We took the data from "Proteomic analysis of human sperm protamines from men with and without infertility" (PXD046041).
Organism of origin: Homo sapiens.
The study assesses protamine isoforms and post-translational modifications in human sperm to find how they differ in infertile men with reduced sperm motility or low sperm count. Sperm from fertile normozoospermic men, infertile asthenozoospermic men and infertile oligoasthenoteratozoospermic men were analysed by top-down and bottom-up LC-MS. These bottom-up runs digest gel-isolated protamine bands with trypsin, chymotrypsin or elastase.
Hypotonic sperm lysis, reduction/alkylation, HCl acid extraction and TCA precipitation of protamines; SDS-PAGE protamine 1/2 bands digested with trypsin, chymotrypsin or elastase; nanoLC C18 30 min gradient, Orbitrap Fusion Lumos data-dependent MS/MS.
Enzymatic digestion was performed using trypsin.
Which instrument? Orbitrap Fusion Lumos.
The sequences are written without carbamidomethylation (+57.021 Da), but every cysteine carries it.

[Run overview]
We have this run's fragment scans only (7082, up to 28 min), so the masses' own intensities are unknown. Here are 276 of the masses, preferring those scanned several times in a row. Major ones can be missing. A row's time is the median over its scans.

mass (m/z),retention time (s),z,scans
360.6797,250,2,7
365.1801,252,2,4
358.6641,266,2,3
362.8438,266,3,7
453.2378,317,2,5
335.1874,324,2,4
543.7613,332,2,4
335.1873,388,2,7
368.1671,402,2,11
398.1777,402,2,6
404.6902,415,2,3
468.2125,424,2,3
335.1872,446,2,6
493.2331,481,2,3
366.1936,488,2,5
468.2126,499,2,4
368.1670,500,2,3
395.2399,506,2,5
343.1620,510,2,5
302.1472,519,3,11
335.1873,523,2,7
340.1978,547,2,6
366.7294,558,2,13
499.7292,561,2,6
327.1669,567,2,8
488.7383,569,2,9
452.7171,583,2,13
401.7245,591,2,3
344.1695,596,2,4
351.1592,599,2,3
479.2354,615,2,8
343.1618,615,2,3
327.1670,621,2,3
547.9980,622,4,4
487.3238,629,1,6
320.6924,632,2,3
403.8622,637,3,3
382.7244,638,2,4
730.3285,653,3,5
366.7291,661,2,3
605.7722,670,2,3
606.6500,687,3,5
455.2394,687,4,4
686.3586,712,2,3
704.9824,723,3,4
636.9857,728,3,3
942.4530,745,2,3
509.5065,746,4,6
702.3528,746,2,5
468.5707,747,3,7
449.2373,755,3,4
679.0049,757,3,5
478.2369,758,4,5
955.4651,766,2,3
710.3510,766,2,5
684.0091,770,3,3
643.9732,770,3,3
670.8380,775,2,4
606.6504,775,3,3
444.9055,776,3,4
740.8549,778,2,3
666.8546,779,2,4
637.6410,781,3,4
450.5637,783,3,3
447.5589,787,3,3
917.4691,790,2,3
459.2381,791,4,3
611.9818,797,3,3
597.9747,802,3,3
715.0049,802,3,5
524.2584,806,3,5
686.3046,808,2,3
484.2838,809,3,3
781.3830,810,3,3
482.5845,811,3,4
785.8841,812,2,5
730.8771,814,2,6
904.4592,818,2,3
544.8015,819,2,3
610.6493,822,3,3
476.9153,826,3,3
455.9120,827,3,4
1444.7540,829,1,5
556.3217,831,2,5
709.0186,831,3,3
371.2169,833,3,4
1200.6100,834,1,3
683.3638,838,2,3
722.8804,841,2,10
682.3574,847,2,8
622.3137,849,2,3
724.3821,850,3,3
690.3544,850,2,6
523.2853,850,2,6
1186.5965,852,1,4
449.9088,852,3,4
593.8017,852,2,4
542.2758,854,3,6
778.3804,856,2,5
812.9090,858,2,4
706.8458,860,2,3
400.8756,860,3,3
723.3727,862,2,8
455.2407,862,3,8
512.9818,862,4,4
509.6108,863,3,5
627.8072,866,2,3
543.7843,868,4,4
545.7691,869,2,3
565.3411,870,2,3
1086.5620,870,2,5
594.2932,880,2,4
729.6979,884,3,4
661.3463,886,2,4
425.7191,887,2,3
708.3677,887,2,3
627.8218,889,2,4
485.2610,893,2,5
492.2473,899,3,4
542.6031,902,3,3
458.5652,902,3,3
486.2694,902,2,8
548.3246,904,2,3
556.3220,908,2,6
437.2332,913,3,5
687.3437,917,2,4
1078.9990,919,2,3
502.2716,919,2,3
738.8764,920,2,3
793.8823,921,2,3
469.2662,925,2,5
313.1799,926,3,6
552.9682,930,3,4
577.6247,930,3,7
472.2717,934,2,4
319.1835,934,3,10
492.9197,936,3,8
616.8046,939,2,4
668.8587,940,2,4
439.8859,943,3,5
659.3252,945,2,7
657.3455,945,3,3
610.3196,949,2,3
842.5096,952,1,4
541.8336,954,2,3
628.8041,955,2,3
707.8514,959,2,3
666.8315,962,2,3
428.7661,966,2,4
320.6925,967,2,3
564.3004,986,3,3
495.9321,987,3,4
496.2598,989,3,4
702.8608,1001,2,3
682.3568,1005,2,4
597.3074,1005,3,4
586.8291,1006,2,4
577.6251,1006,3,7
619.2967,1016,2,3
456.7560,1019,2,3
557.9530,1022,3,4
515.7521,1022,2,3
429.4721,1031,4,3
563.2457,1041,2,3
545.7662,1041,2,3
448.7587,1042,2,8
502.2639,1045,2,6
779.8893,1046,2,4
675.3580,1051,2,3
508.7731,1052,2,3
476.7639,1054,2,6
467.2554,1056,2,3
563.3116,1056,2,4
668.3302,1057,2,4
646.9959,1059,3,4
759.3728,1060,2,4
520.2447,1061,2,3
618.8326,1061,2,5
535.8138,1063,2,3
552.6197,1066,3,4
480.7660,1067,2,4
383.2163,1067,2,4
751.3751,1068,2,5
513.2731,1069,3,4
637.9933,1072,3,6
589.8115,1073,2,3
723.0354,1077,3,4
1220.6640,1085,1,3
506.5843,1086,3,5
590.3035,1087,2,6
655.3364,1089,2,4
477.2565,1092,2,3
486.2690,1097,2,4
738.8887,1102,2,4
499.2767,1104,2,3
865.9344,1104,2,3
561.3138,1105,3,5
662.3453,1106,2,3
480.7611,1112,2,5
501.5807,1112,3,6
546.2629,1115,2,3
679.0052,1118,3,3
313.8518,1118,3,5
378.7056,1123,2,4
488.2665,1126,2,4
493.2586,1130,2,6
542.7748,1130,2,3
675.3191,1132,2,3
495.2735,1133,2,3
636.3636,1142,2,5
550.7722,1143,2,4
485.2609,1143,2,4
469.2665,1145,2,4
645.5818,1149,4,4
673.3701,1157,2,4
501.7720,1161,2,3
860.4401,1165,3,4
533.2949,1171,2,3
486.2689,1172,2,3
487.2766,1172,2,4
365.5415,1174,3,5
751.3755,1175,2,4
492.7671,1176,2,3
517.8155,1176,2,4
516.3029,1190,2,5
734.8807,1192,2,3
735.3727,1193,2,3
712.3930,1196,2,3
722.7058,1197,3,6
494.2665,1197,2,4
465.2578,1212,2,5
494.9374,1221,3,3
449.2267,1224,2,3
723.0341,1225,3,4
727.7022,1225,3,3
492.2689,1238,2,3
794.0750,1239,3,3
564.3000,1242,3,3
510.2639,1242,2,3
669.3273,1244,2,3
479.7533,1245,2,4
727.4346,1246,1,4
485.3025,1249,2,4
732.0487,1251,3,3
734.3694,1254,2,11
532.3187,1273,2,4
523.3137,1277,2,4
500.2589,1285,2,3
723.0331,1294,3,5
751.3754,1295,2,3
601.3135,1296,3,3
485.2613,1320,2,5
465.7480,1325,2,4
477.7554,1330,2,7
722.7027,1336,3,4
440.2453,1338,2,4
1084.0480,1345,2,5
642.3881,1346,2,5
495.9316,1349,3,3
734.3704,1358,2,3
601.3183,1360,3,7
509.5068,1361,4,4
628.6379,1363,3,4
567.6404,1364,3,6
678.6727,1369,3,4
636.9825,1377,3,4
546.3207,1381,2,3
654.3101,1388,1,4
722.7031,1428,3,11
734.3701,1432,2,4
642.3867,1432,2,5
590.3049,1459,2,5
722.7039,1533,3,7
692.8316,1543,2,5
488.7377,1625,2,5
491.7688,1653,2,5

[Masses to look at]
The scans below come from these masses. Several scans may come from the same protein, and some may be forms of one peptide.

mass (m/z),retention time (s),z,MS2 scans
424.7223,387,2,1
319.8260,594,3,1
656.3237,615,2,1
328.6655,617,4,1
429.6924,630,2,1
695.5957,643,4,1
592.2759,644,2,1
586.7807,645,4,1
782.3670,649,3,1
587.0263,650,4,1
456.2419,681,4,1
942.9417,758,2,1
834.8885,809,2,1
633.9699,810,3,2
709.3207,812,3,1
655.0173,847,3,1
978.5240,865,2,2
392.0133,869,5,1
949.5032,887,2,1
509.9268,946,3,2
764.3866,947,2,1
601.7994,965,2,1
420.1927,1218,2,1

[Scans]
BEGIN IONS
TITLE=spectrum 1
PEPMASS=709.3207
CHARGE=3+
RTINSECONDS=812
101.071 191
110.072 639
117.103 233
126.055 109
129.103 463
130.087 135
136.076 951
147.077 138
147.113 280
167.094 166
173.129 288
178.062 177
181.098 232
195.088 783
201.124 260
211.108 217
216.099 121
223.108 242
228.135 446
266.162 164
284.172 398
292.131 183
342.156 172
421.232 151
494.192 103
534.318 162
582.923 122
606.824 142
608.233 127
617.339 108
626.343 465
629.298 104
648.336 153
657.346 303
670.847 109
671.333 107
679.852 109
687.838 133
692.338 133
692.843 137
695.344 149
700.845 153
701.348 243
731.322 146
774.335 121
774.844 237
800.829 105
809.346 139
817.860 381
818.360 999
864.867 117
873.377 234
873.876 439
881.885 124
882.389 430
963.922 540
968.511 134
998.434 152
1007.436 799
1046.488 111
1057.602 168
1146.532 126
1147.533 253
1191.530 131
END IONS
Peak labels:
147.113 y1
167.094 y3 2+
608.233 y5
774.335 y13 2+
817.860 y14 2+
881.885 y15 2+
201.124 b2
129.103 y1-H2O
130.087 y1-NH3
809.346 y14-NH3 2+
873.377 y15-NH3 2+
998.434 y17-NH3 2+
173.129 a2
101.071 Imm-Q
110.072 Imm-H
136.076 Imm-Y
873.876 y15-NH3 2+ M+1
Candidates, best first:
#1 ISYQSSSTEERHLN[Deamidated]CGEK	0.30
Source protein: Semenogelin-2 (SEMG2, Q02383), if the peptide is right

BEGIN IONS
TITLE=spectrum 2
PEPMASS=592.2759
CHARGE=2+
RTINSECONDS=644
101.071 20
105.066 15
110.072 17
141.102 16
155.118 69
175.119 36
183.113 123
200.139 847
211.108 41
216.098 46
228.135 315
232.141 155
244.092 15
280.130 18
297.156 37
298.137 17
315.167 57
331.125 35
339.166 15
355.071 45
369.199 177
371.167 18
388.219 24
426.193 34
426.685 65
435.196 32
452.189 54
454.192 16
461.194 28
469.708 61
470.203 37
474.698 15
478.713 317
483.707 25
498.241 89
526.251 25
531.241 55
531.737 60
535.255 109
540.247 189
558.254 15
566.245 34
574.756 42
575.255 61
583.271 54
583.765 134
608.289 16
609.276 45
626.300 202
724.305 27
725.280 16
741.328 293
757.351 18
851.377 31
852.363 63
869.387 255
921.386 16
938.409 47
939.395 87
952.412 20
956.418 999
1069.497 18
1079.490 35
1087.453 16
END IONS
Peak labels:
175.119 y1
232.141 y2
369.199 y3
498.241 y4
626.300 y5
741.328 y6
371.167 y6 2+
869.387 y7
435.196 y7 2+
956.418 y8
478.713 y8 2+
1069.497 y9
535.255 y9 2+
228.135 b2
315.167 b3
558.254 b5
952.412 b8
608.289 y5-H2O
609.276 y5-NH3
724.305 y6-NH3
851.377 y7-H2O
852.363 y7-NH3
426.685 y7-NH3 2+
938.409 y8-H2O
939.395 y8-NH3
469.708 y8-H2O 2+
470.203 y8-NH3 2+
526.251 y9-H2O 2+
211.108 b2-NH3
297.156 b3-H2O
298.137 b3-NH3
200.139 a2
583.271 precursor-H2O 2+
583.765 precursor-NH3 2+
216.098 internal SQ
244.092 internal QD
331.125 internal SQD
452.189 internal QEHG
101.071 Imm-Q
110.072 Imm-H
Candidates, best first:
#1 NLSQDQEHGR	0.99
Source protein: Semenogelin-2 (SEMG2, Q02383)

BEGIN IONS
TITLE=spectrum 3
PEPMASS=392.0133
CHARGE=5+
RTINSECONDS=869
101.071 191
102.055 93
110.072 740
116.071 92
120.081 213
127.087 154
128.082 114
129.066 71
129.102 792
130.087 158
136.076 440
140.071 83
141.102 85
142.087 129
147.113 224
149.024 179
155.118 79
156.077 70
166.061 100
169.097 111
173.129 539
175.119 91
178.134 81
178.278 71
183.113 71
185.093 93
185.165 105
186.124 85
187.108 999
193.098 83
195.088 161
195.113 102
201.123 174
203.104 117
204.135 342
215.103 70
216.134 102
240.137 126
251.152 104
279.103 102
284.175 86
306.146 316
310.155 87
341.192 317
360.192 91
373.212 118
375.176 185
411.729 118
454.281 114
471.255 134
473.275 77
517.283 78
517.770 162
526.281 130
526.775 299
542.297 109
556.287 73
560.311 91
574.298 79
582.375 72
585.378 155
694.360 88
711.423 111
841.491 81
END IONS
Peak labels:
147.113 y1
204.135 y2
341.192 y3
454.281 y4
582.375 y5
711.423 y6
471.255 y8 2+
215.103 b2
129.102 y1-H2O
130.087 y1-NH3
186.124 y2-H2O
411.729 y7-H2O 2+
526.281 y9-H2O 2+
526.775 y9-NH3 2+
187.108 a2
360.192 internal SKGS
101.071 Imm-Q
102.055 Imm-E
110.072 Imm-H
Candidates, best first:
#1 DVSKGSISIQTEEKIHGK	0.90
Source protein: Semenogelin-2 (SEMG2, Q02383)

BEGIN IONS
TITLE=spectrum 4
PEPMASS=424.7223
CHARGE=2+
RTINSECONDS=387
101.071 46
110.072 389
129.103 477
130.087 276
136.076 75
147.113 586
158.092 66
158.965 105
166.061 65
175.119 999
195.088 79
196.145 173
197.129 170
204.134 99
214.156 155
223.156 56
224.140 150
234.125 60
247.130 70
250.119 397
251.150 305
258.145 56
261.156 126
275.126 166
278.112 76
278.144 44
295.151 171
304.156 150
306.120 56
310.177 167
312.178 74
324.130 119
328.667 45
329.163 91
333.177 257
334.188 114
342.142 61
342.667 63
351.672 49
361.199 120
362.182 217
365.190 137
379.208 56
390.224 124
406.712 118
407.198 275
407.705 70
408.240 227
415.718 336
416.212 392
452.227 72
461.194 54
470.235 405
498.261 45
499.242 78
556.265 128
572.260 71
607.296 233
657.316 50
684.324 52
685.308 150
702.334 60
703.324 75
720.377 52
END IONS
Peak labels:
147.113 y1
333.177 y3
470.235 y4
607.296 y5
304.156 y5 2+
720.377 y6
379.208 b3
702.334 b6
351.672 b6 2+
129.103 y1-H2O
130.087 y1-NH3
258.145 y2-H2O
452.227 y4-H2O
295.151 y5-H2O 2+
224.140 b2-H2O
361.199 b3-H2O
362.182 b3-NH3
498.261 b4-H2O
499.242 b4-NH3
556.265 b5-NH3
278.144 b5-H2O 2+
684.324 b6-H2O
685.308 b6-NH3
342.667 b6-H2O 2+
101.071 a1
214.156 a2
415.718 precursor-H2O 2+
416.212 precursor-NH3 2+
195.088 internal HG
223.156 internal LH-CO
247.130 internal HH-CO
251.150 internal LH
275.126 internal HH
306.120 internal HGE-H2O
324.130 internal HGE
110.072 Imm-H
Candidates, best first:
#1 QLHHGEK	0.99
Source protein: Semenogelin-2 (SEMG2, Q02383)

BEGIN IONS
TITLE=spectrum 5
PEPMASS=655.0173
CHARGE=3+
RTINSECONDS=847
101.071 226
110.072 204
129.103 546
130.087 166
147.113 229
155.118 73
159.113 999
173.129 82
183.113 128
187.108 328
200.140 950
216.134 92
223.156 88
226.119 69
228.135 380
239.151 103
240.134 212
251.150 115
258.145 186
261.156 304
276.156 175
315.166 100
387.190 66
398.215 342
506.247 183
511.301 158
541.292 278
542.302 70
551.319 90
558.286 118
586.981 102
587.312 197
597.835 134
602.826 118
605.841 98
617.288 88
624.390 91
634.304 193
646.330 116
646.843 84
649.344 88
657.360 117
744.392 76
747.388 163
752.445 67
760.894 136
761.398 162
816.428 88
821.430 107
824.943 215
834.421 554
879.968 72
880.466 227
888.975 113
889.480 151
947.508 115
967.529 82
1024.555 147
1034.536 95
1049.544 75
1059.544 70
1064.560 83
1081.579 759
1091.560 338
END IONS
Peak labels:
147.113 y1
276.156 y2
506.247 y4
634.304 y5
747.388 y6
834.421 y7
947.508 y8
1034.536 y9
1091.560 y10
760.894 y14 2+
824.943 y15 2+
888.975 y16 2+
187.108 b2
315.166 b3
558.286 b5
657.360 b6
744.392 b7
129.103 y1-H2O
130.087 y1-NH3
258.145 y2-H2O
387.190 y3-H2O
816.428 y15-NH3 2+
879.968 y16-H2O 2+
880.466 y16-NH3 2+
159.113 a2
649.344 precursor-NH3 3+
200.140 internal VQ-CO
216.134 internal SK
228.135 internal VQ
101.071 Imm-Q
761.398 y14 2+ M+1
889.480 y16 2+ M+1
Candidates, best first:
#1 SVQKDVSKGSISIQTEEK	0.99
Source protein: Semenogelin-2 (SEMG2, Q02383)

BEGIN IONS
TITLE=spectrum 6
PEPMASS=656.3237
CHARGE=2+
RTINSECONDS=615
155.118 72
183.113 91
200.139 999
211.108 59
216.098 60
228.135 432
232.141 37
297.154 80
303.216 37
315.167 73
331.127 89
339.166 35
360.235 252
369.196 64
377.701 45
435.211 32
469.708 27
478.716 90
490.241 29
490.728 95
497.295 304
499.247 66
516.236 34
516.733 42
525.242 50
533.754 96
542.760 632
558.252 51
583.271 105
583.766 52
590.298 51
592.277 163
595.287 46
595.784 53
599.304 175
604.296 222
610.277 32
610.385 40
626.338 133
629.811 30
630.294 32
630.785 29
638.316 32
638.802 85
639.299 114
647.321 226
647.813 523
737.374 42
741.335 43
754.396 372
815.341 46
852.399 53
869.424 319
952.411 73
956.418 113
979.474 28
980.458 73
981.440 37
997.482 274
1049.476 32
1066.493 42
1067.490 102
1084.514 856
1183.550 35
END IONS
Against scan 2, the neutral mass is about 128.10 Da heavier. The peaks in common include scan 2's b2, b3, b5 and b8. Shifted by that mass: that scan's y1 to 303.216 (y2 here), y2 to 360.235 (y3 here), y3 to 497.295 (y4 here), y4 to 626.338 (y5 here), y5 to 754.396 (y6 here).
Peak labels:
303.216 y2
360.235 y3
497.295 y4
626.338 y5
754.396 y6
377.701 y6 2+
869.424 y7
435.211 y7 2+
997.482 y8
499.247 y8 2+
1084.514 y9
542.760 y9 2+
599.304 y10 2+
228.135 b2
315.167 b3
558.252 b5
952.411 b8
583.271 b10 2+
737.374 y6-NH3
852.399 y7-NH3
979.474 y8-H2O
980.458 y8-NH3
490.241 y8-H2O 2+
490.728 y8-NH3 2+
1066.493 y9-H2O
1067.490 y9-NH3
533.754 y9-H2O 2+
590.298 y10-H2O 2+
211.108 b2-NH3
297.154 b3-H2O
200.139 a2
647.321 precursor-H2O 2+
647.813 precursor-NH3 2+
216.098 internal SQ
331.127 internal SQD
Candidates, best first:
#1 NLSQDQEHGRK	0.99
Source protein: Semenogelin-2 (SEMG2, Q02383)

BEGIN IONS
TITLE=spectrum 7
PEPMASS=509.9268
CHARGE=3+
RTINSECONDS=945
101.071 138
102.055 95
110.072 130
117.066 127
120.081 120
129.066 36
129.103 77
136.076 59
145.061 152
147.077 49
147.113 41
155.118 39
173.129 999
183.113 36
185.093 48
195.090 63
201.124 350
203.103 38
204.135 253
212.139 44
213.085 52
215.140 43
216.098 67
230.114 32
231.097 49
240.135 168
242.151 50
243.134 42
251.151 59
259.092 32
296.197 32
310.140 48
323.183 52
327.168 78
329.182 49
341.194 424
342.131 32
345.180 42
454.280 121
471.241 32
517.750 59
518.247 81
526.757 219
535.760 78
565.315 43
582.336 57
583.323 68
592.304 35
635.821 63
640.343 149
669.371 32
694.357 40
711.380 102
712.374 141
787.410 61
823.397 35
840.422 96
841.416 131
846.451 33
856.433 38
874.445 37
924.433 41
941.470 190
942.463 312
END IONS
Peak labels:
147.113 y1
204.135 y2
341.194 y3
454.280 y4
582.336 y5
711.380 y6
840.422 y7
941.470 y8
471.241 y8 2+
535.760 y9 2+
592.304 y10 2+
635.821 y11 2+
145.061 b2
345.180 b4
129.103 y1-H2O
323.183 y3-H2O
565.315 y5-NH3
694.357 y6-NH3
823.397 y7-NH3
526.757 y9-H2O 2+
240.135 b3-H2O
327.168 b4-H2O
117.066 a2
101.071 Imm-Q
102.055 Imm-E
110.072 Imm-H
Candidates, best first:
#1 GSISIQ[Deamidated]TEEQIHGK	0.80
#2 GSISIQTEEQ[Deamidated]IHGK	0.15
Source protein: Semenogelin-2 (SEMG2, Q02383)

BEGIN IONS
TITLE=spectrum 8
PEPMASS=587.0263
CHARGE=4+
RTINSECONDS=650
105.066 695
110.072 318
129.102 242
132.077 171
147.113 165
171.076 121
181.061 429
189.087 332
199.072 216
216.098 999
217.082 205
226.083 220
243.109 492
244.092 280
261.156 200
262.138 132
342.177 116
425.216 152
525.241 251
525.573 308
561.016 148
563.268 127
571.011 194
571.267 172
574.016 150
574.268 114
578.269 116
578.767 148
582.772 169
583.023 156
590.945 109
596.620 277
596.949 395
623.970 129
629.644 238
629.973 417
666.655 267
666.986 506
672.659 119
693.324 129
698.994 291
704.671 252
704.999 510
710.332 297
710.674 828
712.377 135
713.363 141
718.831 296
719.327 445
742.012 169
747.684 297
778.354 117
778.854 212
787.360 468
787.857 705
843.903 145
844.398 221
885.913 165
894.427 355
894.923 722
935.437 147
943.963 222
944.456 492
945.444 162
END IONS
Peak labels:
147.113 y1
261.156 y2
712.377 y6
425.216 y7 2+
719.327 y12 2+
787.857 y13 2+
525.573 y13 3+
844.398 y14 2+
563.268 y14 3+
894.923 y15 2+
596.949 y15 3+
944.456 y16 2+
629.973 y16 3+
672.659 y17 3+
710.674 y18 3+
216.098 b2
129.102 y1-H2O
778.854 y13-H2O 2+
885.913 y15-H2O 2+
199.072 b2-NH3
582.772 precursor-NH3 4+
243.109 internal QN
244.092 internal QD
342.177 internal NQV
110.072 Imm-H
583.023 precursor-NH3 4+ M+1
Candidates, best first:
#1 SQNQVTIHSQDQ[Deamidated]EHGHKENK	0.40
#2 SQNQVTIHSQ[Deamidated]DQEHGHKENK	0.35
#3 SQN[Deamidated]QVTIHSQDQEHGHKENK	0.10
#4 SQNQ[Deamidated]VTIHSQDQEHGHKENK	0.05
Source protein: Semenogelin-2 (SEMG2, Q02383)

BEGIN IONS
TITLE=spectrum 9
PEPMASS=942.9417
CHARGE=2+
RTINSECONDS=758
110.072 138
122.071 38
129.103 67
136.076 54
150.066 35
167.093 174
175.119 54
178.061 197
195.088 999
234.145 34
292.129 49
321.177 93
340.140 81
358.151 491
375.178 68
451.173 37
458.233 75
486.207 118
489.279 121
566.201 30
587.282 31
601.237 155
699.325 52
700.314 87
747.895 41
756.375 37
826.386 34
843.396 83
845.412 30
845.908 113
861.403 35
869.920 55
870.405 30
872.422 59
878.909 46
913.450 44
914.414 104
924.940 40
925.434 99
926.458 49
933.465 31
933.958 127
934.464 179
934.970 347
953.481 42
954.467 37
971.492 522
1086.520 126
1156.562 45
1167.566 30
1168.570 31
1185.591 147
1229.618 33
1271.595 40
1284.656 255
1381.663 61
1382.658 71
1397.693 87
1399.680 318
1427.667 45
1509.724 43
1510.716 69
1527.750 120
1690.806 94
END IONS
Peak labels:
234.145 y2
321.177 y3
458.233 y4
587.282 y5
872.422 y7
971.492 y8
1086.520 y9
1185.591 y10
1284.656 y11
1399.680 y12
1527.750 y13
1690.806 y14
845.908 y14 2+
195.088 b2
358.151 b3
486.207 b4
601.237 b5
700.314 b6
914.414 b8
1427.667 b12
826.386 b14 2+
129.103 y1-H2O
953.481 y8-H2O
954.467 y8-NH3
1167.566 y10-H2O
1168.570 y10-NH3
1381.663 y12-H2O
1382.658 y12-NH3
1509.724 y13-H2O
1510.716 y13-NH3
340.140 b3-H2O
167.093 a2
292.129 internal YQ
110.072 Imm-H
136.076 Imm-Y
Candidates, best first:
#1 GHYQN[Deamidated]VVDVREEHSSK	0.99
Source protein: Semenogelin-2 (SEMG2, Q02383)

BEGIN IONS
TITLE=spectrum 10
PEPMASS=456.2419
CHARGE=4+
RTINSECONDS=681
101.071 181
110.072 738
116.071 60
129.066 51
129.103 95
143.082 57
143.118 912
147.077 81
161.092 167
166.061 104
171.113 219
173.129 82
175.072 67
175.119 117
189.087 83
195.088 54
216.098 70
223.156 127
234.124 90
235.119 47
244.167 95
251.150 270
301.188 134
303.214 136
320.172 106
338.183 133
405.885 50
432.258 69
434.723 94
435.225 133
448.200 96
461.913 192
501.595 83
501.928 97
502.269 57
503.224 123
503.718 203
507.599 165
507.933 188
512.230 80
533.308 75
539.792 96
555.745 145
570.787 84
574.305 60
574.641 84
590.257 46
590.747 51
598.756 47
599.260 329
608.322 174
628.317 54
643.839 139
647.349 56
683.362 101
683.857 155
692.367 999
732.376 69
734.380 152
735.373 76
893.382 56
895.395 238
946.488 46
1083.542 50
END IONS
Peak labels:
244.167 y2
301.188 y3
539.792 y9 2+
608.322 y10 2+
405.885 y10 3+
643.839 y11 2+
692.367 y12 2+
461.913 y12 3+
507.599 y13 3+
574.305 y15 3+
189.087 b2
507.933 b13 3+
129.103 y1-H2O
683.362 y12-H2O 2+
683.857 b12-H2O 2+
161.092 a2
320.172 internal SLH-H2O
338.183 internal SLH
101.071 Imm-Q
110.072 Imm-H
574.641 y15 3+ M+1
Candidates, best first:
#1 TSLHPAHQDRLQHGPK	0.99
Source protein: Semenogelin-2 (SEMG2, Q02383)

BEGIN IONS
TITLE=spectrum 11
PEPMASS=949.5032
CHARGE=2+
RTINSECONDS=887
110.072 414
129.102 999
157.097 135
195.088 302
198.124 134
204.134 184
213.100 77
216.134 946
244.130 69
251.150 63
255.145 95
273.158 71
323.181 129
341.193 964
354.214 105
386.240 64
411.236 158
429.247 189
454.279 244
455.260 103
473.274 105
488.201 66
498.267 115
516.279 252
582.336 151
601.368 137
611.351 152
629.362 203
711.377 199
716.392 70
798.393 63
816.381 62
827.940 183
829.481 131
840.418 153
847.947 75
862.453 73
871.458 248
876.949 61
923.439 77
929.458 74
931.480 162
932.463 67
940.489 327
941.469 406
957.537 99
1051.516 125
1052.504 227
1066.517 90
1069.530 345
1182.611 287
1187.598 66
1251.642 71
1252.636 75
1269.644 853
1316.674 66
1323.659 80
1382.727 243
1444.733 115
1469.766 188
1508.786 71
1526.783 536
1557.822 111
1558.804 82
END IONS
Peak labels:
204.134 y2
341.193 y3
454.279 y4
582.336 y5
711.377 y6
840.418 y7
941.469 y8
1069.530 y9
1182.611 y10
1269.644 y11
1382.727 y12
1469.766 y13
1526.783 y14
827.940 y15 2+
871.458 y16 2+
157.097 b2
244.130 b3
429.247 b5
516.279 b6
629.362 b7
716.392 b8
829.481 b9
957.537 b10
1316.674 b13
1444.733 b14
1557.822 b15
847.947 b16 2+
323.181 y3-H2O
1051.516 y9-H2O
1052.504 y9-NH3
1251.642 y11-H2O
1508.786 y14-H2O
862.453 y16-H2O 2+
354.214 b4-H2O
411.236 b5-H2O
498.267 b6-H2O
611.351 b7-H2O
129.102 a2
216.134 a3
601.368 a7
940.489 precursor-H2O 2+
195.088 internal HG
251.150 internal IH
255.145 internal SKG-H2O
273.158 internal SKG
386.240 internal KGSI
488.201 internal QTEE
110.072 Imm-H
1252.636 y11-H2O M+1
Candidates, best first:
#1 GVSKGSISIQTEEQIHGK	0.99
Source protein: Semenogelin-2 (SEMG2, Q02383)

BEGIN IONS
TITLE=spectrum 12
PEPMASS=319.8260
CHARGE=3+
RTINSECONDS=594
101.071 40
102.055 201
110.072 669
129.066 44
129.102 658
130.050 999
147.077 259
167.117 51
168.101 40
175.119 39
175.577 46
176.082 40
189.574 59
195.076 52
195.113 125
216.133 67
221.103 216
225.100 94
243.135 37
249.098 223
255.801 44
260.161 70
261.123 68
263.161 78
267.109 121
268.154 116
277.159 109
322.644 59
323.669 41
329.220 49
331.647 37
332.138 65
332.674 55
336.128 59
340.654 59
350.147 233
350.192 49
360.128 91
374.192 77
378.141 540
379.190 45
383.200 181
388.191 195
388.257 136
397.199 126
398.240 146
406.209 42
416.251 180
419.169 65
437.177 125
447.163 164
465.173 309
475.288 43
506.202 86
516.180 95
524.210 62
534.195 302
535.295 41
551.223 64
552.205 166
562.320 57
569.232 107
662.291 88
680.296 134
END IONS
Peak labels:
147.077 y1
260.161 y2
388.257 y3
475.288 y4
562.320 y5
350.192 y6 2+
129.066 y1-H2O
130.050 y1-NH3
243.135 y2-NH3
378.141 b3-H2O
189.574 b3-H2O 2+
465.173 b4-H2O
552.205 b5-H2O
680.296 b6-H2O
340.654 b6-H2O 2+
397.199 b7-H2O 2+
102.055 a1
216.133 internal SK
225.100 internal HS
249.098 internal EH-H2O
267.109 internal EH
329.220 internal SKL
416.251 internal SSKL
101.071 Imm-Q
110.072 Imm-H
Candidates, best first:
#1 EEHSSKLQ	0.99
Source protein: Semenogelin-2 (SEMG2, Q02383)

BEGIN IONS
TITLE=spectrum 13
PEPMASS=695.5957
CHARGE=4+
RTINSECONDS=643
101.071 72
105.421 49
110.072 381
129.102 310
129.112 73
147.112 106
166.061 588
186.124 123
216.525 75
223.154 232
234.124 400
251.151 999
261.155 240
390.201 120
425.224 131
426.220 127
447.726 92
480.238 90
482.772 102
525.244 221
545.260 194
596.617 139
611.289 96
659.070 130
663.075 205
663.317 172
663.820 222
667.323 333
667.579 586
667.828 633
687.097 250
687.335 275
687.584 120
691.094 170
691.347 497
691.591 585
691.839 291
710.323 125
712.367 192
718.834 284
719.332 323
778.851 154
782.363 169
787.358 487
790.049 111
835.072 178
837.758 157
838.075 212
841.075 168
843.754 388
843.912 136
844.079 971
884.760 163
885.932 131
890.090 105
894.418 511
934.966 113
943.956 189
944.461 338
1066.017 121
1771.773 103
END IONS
Peak labels:
147.112 y1
261.155 y2
390.201 y3
712.367 y6
425.224 y7 2+
611.289 y10 2+
718.834 y12 2+
787.358 y13 2+
525.244 y13 3+
843.912 y14 2+
894.418 y15 2+
596.617 y15 3+
943.956 y16 2+
843.754 y22 3+
667.323 y23 4+
251.151 b2
129.102 y1-H2O
545.260 y9-NH3 2+
710.323 y12-NH3 2+
778.851 y13-NH3 2+
934.966 y16-H2O 2+
223.154 a2
691.094 precursor-H2O 4+
691.347 precursor-NH3 4+
186.124 internal GK
101.071 Imm-Q
110.072 Imm-H
667.579 y23 4+ M+1
667.828 y23 4+ M+2
719.332 y12 2+ M+1
944.461 y16 2+ M+1
Candidates, best first:
#1 IHGKSQNQVTIHSQDQEHGHKENK	0.99
Source protein: Semenogelin-2 (SEMG2, Q02383)

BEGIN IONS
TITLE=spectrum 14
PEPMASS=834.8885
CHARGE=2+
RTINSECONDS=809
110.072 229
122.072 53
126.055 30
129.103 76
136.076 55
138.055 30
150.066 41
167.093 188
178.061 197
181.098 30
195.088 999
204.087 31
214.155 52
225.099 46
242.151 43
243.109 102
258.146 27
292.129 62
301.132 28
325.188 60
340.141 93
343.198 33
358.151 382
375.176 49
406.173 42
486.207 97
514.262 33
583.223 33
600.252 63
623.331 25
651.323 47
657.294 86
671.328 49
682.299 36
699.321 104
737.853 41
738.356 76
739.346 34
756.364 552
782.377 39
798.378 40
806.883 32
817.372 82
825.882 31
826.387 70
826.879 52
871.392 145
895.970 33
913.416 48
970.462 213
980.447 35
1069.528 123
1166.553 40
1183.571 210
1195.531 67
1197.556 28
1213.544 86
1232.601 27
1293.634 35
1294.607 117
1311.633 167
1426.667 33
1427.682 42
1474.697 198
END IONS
Relative to scan 9, this peptide measures about 216.11 Da lighter. Recurring here: that scan's b2, b3 and b4. Shifted by that mass, divided by the ion's charge: scan 9's y12 to 1183.571 (y10 here), y13 to 1311.633 (y11 here), y14 to 1474.697 (y12 here), y14 2+ to 737.853 (y12 2+ here).
Peak labels:
243.109 y2
657.294 y5
756.364 y6
871.392 y7
970.462 y8
1069.528 y9
1183.571 y10
1311.633 y11
1474.697 y12
737.853 y12 2+
195.088 b2
358.151 b3
486.207 b4
600.252 b5
699.321 b6
913.416 b8
1426.667 b12
782.377 b13 2+
225.099 y2-H2O
738.356 y6-H2O
739.346 y6-NH3
1166.553 y10-NH3
1294.607 y11-NH3
340.141 b3-H2O
583.223 b5-NH3
682.299 b6-NH3
167.093 a2
671.328 a6
825.882 precursor-H2O 2+
292.129 internal YQ
301.132 internal HY
406.173 internal YQN
514.262 internal VREE
110.072 Imm-H
136.076 Imm-Y
1427.682 b12 M+1
Candidates, best first:
#1 GHYQNVVDVREEHS	0.99
Source protein: Semenogelin-2 (SEMG2, Q02383)

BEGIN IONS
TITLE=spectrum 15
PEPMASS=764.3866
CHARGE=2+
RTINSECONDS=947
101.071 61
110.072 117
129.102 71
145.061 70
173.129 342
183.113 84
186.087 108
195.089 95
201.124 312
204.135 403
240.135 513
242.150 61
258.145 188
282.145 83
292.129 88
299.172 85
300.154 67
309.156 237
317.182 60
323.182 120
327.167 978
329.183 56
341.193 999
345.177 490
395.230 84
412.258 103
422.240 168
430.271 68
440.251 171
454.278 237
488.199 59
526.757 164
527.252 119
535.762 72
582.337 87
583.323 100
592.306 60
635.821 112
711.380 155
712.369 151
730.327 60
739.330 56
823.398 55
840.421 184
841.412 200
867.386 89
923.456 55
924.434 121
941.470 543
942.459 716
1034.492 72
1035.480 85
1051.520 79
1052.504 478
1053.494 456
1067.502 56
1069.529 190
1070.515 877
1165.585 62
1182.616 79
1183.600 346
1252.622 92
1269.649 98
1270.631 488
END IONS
Compared with scan 11, this peptide measures about 370.23 Da lighter. Shared peaks include scan 11's y2, y3 and y4.
Peak labels:
204.135 y2
341.193 y3
454.278 y4
583.323 y5
712.369 y6
841.412 y7
942.459 y8
1070.515 y9
535.762 y9 2+
1183.600 y10
592.306 y10 2+
1270.631 y11
635.821 y11 2+
145.061 b2
258.145 b3
345.177 b4
129.102 y1-H2O
323.182 y3-H2O
823.398 y7-H2O
924.434 y8-H2O
1052.504 y9-H2O
1053.494 y9-NH3
526.757 y9-H2O 2+
527.252 y9-NH3 2+
1165.585 y10-H2O
1252.622 y11-H2O
240.135 b3-H2O
327.167 b4-H2O
440.251 b5-H2O
317.182 a4
173.129 internal SI-CO
183.113 internal SI-H2O
195.089 internal HG
201.124 internal SI
242.150 internal IQ
329.183 internal SIQ
488.199 internal QTEE
101.071 Imm-Q
110.072 Imm-H
Candidates, best first:
#1 GSISIQTEEQ[Deamidated]IHGK	0.80
#2 GSISIQ[Deamidated]TEEQIHGK	0.10
Source protein: Semenogelin-2 (SEMG2, Q02383)

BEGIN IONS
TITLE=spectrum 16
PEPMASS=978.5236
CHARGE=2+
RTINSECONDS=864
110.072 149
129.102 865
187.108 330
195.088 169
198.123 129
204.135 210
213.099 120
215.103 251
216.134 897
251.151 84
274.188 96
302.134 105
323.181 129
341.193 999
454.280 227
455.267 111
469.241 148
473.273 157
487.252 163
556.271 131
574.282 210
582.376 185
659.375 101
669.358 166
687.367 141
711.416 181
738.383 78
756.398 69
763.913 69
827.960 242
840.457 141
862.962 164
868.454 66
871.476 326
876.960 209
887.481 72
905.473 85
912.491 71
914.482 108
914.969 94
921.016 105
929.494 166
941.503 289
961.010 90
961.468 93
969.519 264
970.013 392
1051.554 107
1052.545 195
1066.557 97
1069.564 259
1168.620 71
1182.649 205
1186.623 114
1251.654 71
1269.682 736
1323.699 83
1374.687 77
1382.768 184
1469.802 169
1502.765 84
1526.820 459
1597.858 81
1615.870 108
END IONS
Same neutral mass as scan 3, at another charge and at about the same time. Recurring here: scan 3's b2, y2, y3, y4, y5 and y6.
Peak labels:
204.135 y2
341.193 y3
454.280 y4
582.376 y5
711.416 y6
840.457 y7
941.503 y8
1069.564 y9
1182.649 y10
1269.682 y11
1382.768 y12
1469.802 y13
1526.820 y14
763.913 y14 2+
827.960 y15 2+
871.476 y16 2+
921.016 y17 2+
215.103 b2
302.134 b3
487.252 b5
574.282 b6
687.367 b7
887.481 b9
1374.687 b13
1502.765 b14
1615.870 b15
876.960 b16 2+
905.473 b17 2+
129.102 y1-H2O
323.181 y3-H2O
1051.554 y9-H2O
1052.545 y9-NH3
862.962 y16-NH3 2+
912.491 y17-NH3 2+
469.241 b5-H2O
556.271 b6-H2O
669.358 b7-H2O
756.398 b8-H2O
1597.858 b15-H2O
868.454 b16-NH3 2+
187.108 a2
659.375 a7
969.519 precursor-H2O 2+
970.013 precursor-NH3 2+
195.088 internal HG
198.123 internal SK-H2O
216.134 internal SK
251.151 internal IH
110.072 Imm-H
Candidates, best first:
#1 DVSKGSISIQTEEKIHGK	0.99
Source protein: Semenogelin-2 (SEMG2, Q02383)

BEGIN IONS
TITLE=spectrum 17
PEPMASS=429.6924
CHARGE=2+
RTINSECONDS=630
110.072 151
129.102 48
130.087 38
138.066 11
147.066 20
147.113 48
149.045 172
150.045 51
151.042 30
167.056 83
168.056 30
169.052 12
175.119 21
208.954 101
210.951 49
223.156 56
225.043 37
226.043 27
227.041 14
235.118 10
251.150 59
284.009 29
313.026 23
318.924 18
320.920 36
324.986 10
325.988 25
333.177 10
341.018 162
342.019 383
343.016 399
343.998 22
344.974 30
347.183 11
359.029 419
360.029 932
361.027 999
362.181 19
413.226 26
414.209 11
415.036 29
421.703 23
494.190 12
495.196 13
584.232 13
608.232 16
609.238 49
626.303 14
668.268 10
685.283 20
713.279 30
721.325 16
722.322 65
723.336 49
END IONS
Peak labels:
147.113 y1
333.177 y3
608.232 y5
721.325 y6
251.150 b2
129.102 y1-H2O
130.087 y1-NH3
223.156 a2
110.072 Imm-H
Candidates, best first:
#1 HLN[Deamidated]CGEK	0.40
Source protein: Semenogelin-2 (SEMG2, Q02383), if the peptide is right

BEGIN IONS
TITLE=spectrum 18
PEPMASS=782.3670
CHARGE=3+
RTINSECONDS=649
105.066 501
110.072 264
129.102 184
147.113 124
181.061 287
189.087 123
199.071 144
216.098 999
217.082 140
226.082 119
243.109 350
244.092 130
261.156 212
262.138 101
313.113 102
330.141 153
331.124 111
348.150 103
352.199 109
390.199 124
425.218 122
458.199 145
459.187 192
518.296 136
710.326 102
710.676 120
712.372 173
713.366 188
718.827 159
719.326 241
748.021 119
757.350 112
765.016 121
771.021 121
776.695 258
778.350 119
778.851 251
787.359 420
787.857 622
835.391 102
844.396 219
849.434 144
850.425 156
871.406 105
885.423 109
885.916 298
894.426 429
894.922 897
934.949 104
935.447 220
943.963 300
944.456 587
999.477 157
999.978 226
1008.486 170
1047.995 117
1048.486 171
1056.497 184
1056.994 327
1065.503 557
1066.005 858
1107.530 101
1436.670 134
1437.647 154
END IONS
Compared with scan 13, this peptide measures about 434.27 Da lighter. The peaks in common include that scan's y1, y2, y3, y6 and y7 2+.
Peak labels:
147.113 y1
261.156 y2
390.199 y3
518.296 y4
712.372 y6
849.434 y7
425.218 y7 2+
1107.530 y9
1437.647 y12
719.326 y12 2+
787.857 y13 2+
844.396 y14 2+
894.922 y15 2+
944.456 y16 2+
1008.486 y17 2+
1065.503 y18 2+
710.676 y18 3+
216.098 b2
330.141 b3
458.199 b4
129.102 y1-H2O
710.326 y12-H2O 2+
778.851 y13-H2O 2+
835.391 y14-H2O 2+
885.916 y15-H2O 2+
935.447 y16-H2O 2+
999.477 y17-H2O 2+
999.978 y17-NH3 2+
1056.497 y18-H2O 2+
1056.994 y18-NH3 2+
199.071 b2-NH3
313.113 b3-NH3
776.695 precursor-NH3 3+
243.109 internal QN
244.092 internal QD
331.124 internal SQD
352.199 internal TIH
110.072 Imm-H
1066.005 y18 2+ M+1
Candidates, best first:
#1 SQNQVTIHSQDQ[Deamidated]EHGHKENK	0.80
#2 SQNQVTIHSQ[Deamidated]DQEHGHKENK	0.15
Source protein: Semenogelin-2 (SEMG2, Q02383)

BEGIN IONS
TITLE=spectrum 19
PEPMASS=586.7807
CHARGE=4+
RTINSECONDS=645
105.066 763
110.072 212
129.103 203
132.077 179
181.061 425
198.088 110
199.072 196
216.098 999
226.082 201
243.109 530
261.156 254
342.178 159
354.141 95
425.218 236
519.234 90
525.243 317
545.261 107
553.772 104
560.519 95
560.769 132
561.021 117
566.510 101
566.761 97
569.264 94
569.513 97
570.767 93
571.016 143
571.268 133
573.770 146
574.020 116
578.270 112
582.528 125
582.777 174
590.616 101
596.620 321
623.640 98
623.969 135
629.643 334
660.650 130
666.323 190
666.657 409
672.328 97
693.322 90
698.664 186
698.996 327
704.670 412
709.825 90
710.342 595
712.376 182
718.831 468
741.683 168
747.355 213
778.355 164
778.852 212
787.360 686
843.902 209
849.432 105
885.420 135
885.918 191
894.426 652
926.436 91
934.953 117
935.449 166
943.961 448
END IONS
Compared with scan 13, this peptide measures about 435.26 Da lighter. Recurring here: that scan's y7 2+, y12 2+, y13 2+, y13 3+, y14 2+, y15 2+, y15 3+ and y16 2+.
Peak labels:
261.156 y2
712.376 y6
849.432 y7
425.218 y7 2+
553.772 y9 2+
718.831 y12 2+
787.360 y13 2+
525.243 y13 3+
843.902 y14 2+
894.426 y15 2+
596.620 y15 3+
943.961 y16 2+
629.643 y16 3+
672.328 y17 3+
710.342 y18 3+
216.098 b2
129.103 y1-H2O
545.261 y9-NH3 2+
709.825 y12-H2O 2+
778.355 y13-H2O 2+
778.852 y13-NH3 2+
885.420 y15-H2O 2+
885.918 y15-NH3 2+
934.953 y16-H2O 2+
935.449 y16-NH3 2+
198.088 b2-H2O
199.072 b2-NH3
582.528 precursor-NH3 4+
243.109 internal QN
342.178 internal NQV
110.072 Imm-H
582.777 precursor-NH3 4+ M+1
Candidates, best first:
#1 SQNQVTIHSQDQEHGHKENK	0.99
Source protein: Semenogelin-2 (SEMG2, Q02383)

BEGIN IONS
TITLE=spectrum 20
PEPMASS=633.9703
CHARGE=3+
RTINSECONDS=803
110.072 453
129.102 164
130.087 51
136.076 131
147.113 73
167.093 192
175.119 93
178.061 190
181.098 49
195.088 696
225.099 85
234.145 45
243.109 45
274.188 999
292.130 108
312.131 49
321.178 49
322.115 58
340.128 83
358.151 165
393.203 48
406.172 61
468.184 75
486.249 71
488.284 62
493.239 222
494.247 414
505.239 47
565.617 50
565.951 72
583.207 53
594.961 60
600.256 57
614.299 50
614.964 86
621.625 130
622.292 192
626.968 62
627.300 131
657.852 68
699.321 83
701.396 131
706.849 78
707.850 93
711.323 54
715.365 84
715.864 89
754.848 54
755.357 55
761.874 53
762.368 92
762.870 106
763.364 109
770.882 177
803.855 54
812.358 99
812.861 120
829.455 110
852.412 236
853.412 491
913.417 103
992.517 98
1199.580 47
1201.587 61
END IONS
Compared with scan 9, this peptide measures about 15.02 Da heavier. Recurring here: scan 9's b2, b3, y2 and y3. Shifted by that mass, divided by the ion's charge: that scan's y14 2+ to 853.412.
Peak labels:
147.113 y1
234.145 y2
321.178 y3
494.247 y8 2+
1201.587 y10
707.850 y12 2+
853.412 y14 2+
614.964 y15 3+
195.088 b2
358.151 b3
600.256 b5
699.321 b6
913.417 b8
129.102 y1-H2O
130.087 y1-NH3
762.870 y13-H2O 2+
763.364 y13-NH3 2+
167.093 a2
406.172 internal YQN
505.239 internal YQNV
110.072 Imm-H
136.076 Imm-Y
Candidates, best first:
#1 GHYQNVVDVREEH[Oxidation]SSK	0.70
Source protein: Semenogelin-2 (SEMG2, Q02383), if the peptide is right

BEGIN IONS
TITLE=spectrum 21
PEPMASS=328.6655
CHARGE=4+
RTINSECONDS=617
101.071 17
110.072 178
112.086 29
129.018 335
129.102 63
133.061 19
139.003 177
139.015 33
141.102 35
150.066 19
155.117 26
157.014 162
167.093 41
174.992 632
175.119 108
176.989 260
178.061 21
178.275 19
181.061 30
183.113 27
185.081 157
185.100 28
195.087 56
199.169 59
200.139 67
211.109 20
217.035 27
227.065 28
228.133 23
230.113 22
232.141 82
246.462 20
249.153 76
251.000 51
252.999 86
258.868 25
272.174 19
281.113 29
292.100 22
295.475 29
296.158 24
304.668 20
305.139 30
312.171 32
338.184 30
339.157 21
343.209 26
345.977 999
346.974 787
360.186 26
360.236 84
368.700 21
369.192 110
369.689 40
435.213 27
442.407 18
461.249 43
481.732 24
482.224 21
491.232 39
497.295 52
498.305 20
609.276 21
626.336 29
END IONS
Same neutral mass as scan 6, at another charge and at about the same time. The peaks in common include that scan's b2, y3, y4, y5 and y7 2+.
Peak labels:
360.236 y3
497.295 y4
249.153 y4 2+
626.336 y5
435.213 y7 2+
228.133 b2
129.102 y1-H2O
343.209 y3-NH3
304.668 y5-H2O 2+
368.700 y6-H2O 2+
369.192 y6-NH3 2+
211.109 b2-NH3
200.139 a2
101.071 Imm-Q
110.072 Imm-H
112.086 Imm-R-NH3
Candidates, best first:
#1 NLSQDQEHGRK	0.90
Source protein: Semenogelin-2 (SEMG2, Q02383)

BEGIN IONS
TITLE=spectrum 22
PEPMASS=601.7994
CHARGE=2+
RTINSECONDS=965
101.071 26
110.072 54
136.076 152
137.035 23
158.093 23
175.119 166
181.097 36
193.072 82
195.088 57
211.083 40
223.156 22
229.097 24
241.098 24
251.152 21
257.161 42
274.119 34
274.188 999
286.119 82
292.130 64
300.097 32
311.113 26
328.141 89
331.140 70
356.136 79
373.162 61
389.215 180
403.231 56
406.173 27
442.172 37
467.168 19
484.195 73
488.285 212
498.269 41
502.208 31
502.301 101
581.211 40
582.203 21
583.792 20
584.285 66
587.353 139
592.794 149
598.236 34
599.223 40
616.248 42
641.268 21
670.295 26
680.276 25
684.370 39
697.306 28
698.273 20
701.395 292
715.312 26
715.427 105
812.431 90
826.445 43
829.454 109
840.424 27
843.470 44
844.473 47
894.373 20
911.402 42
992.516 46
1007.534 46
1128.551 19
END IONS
Peak labels:
175.119 y1
274.188 y2
389.215 y3
488.285 y4
587.353 y5
701.395 y6
829.454 y7
992.516 y8
211.083 b2
502.208 b4
616.248 b5
715.312 b6
158.093 y1-NH3
257.161 y2-NH3
684.370 y6-NH3
812.431 y7-NH3
1128.551 y9-NH3
193.072 b2-H2O
356.136 b3-H2O
484.195 b4-H2O
598.236 b5-H2O
599.223 b5-NH3
697.306 b6-H2O
911.402 b8-H2O
592.794 precursor-H2O 2+
292.130 internal YQ
406.173 internal YQN
101.071 Imm-Q
110.072 Imm-H
136.076 Imm-Y
Candidates, best first:
#1 GH[Oxidation]YQNVVDVR	0.75
Source protein: Semenogelin-2 (SEMG2, Q02383), if the peptide is right

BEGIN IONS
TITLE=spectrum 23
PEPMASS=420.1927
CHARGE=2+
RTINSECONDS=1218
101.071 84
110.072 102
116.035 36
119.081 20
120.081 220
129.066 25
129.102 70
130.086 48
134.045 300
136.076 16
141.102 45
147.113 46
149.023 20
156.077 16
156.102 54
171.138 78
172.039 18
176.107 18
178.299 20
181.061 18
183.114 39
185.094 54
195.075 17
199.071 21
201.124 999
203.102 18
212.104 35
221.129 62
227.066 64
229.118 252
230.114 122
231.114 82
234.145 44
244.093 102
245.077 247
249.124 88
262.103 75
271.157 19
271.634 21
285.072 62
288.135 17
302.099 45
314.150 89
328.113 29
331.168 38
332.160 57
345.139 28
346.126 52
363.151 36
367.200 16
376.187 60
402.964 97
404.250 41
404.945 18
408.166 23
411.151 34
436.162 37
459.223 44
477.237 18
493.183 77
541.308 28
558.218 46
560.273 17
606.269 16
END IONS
Peak labels:
134.045 y1
262.103 y2
363.151 y3
229.118 b2
376.187 b3
477.237 b4
116.035 y1-H2O
244.093 y2-H2O
245.077 y2-NH3
345.139 y3-H2O
346.126 y3-NH3
459.223 b4-H2O
560.273 b5-H2O
201.124 a2
185.094 internal TT-H2O
203.102 internal TT
212.104 internal TQ-H2O
221.129 internal FT-CO
230.114 internal TQ
231.114 internal FT-H2O
249.124 internal FT
101.071 Imm-Q
120.081 Imm-F
Candidates, best first:
#1 DIFTTQD	0.95
Source protein: Semenogelin-2 (SEMG2, Q02383)

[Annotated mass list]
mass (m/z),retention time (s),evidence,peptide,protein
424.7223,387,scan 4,QLHHGEK,SEMG2
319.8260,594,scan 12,EEHSSKLQ,SEMG2
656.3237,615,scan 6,NLSQDQEHGRK,SEMG2
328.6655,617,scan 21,NLSQDQEHGRK,SEMG2
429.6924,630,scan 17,HLN[Deamidated]CGEK (only a guess),"SEMG2, if the peptide is right"
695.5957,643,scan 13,IHGKSQNQVTIHSQDQEHGHKENK,SEMG2
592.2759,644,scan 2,NLSQDQEHGR,SEMG2
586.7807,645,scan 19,SQNQVTIHSQDQEHGHKENK,SEMG2
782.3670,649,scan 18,SQNQVTIHSQDQ[Deamidated]EHGHKENK (site uncertain),SEMG2
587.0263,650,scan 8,SQNQVTIHSQDQ[Deamidated]EHGHKENK (site uncertain),SEMG2
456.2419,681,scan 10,TSLHPAHQDRLQHGPK,SEMG2
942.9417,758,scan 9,GHYQN[Deamidated]VVDVREEHSSK,SEMG2
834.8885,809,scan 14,GHYQNVVDVREEHS,SEMG2
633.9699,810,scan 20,GHYQNVVDVREEH[Oxidation]SSK (uncertain),"SEMG2, if the peptide is right"
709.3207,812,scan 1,ISYQSSSTEERHLN[Deamidated]CGEK (only a guess),"SEMG2, if the peptide is right"
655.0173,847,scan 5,SVQKDVSKGSISIQTEEK,SEMG2
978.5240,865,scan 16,DVSKGSISIQTEEKIHGK,SEMG2
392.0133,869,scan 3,DVSKGSISIQTEEKIHGK,SEMG2
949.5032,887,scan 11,GVSKGSISIQTEEQIHGK,SEMG2
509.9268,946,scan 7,GSISIQ[Deamidated]TEEQIHGK (site uncertain),SEMG2
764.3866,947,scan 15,GSISIQTEEQ[Deamidated]IHGK (site uncertain),SEMG2
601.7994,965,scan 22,GH[Oxidation]YQNVVDVR (uncertain),"SEMG2, if the peptide is right"
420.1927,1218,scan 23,DIFTTQD,SEMG2

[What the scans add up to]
- Scans 2, 3, 4, 5, 6, 7, 8, 9, 10, 11, 12, 13, 14, 15, 16, 18, 19, 21 and 23: 14 peptides of Semenogelin-2 (SEMG2, Q02383). These scans cover residues 218-258, 272-282, 297-345 and 368-385 of its 582 residues. Scans 1, 17, 20 and 22 may belong here too.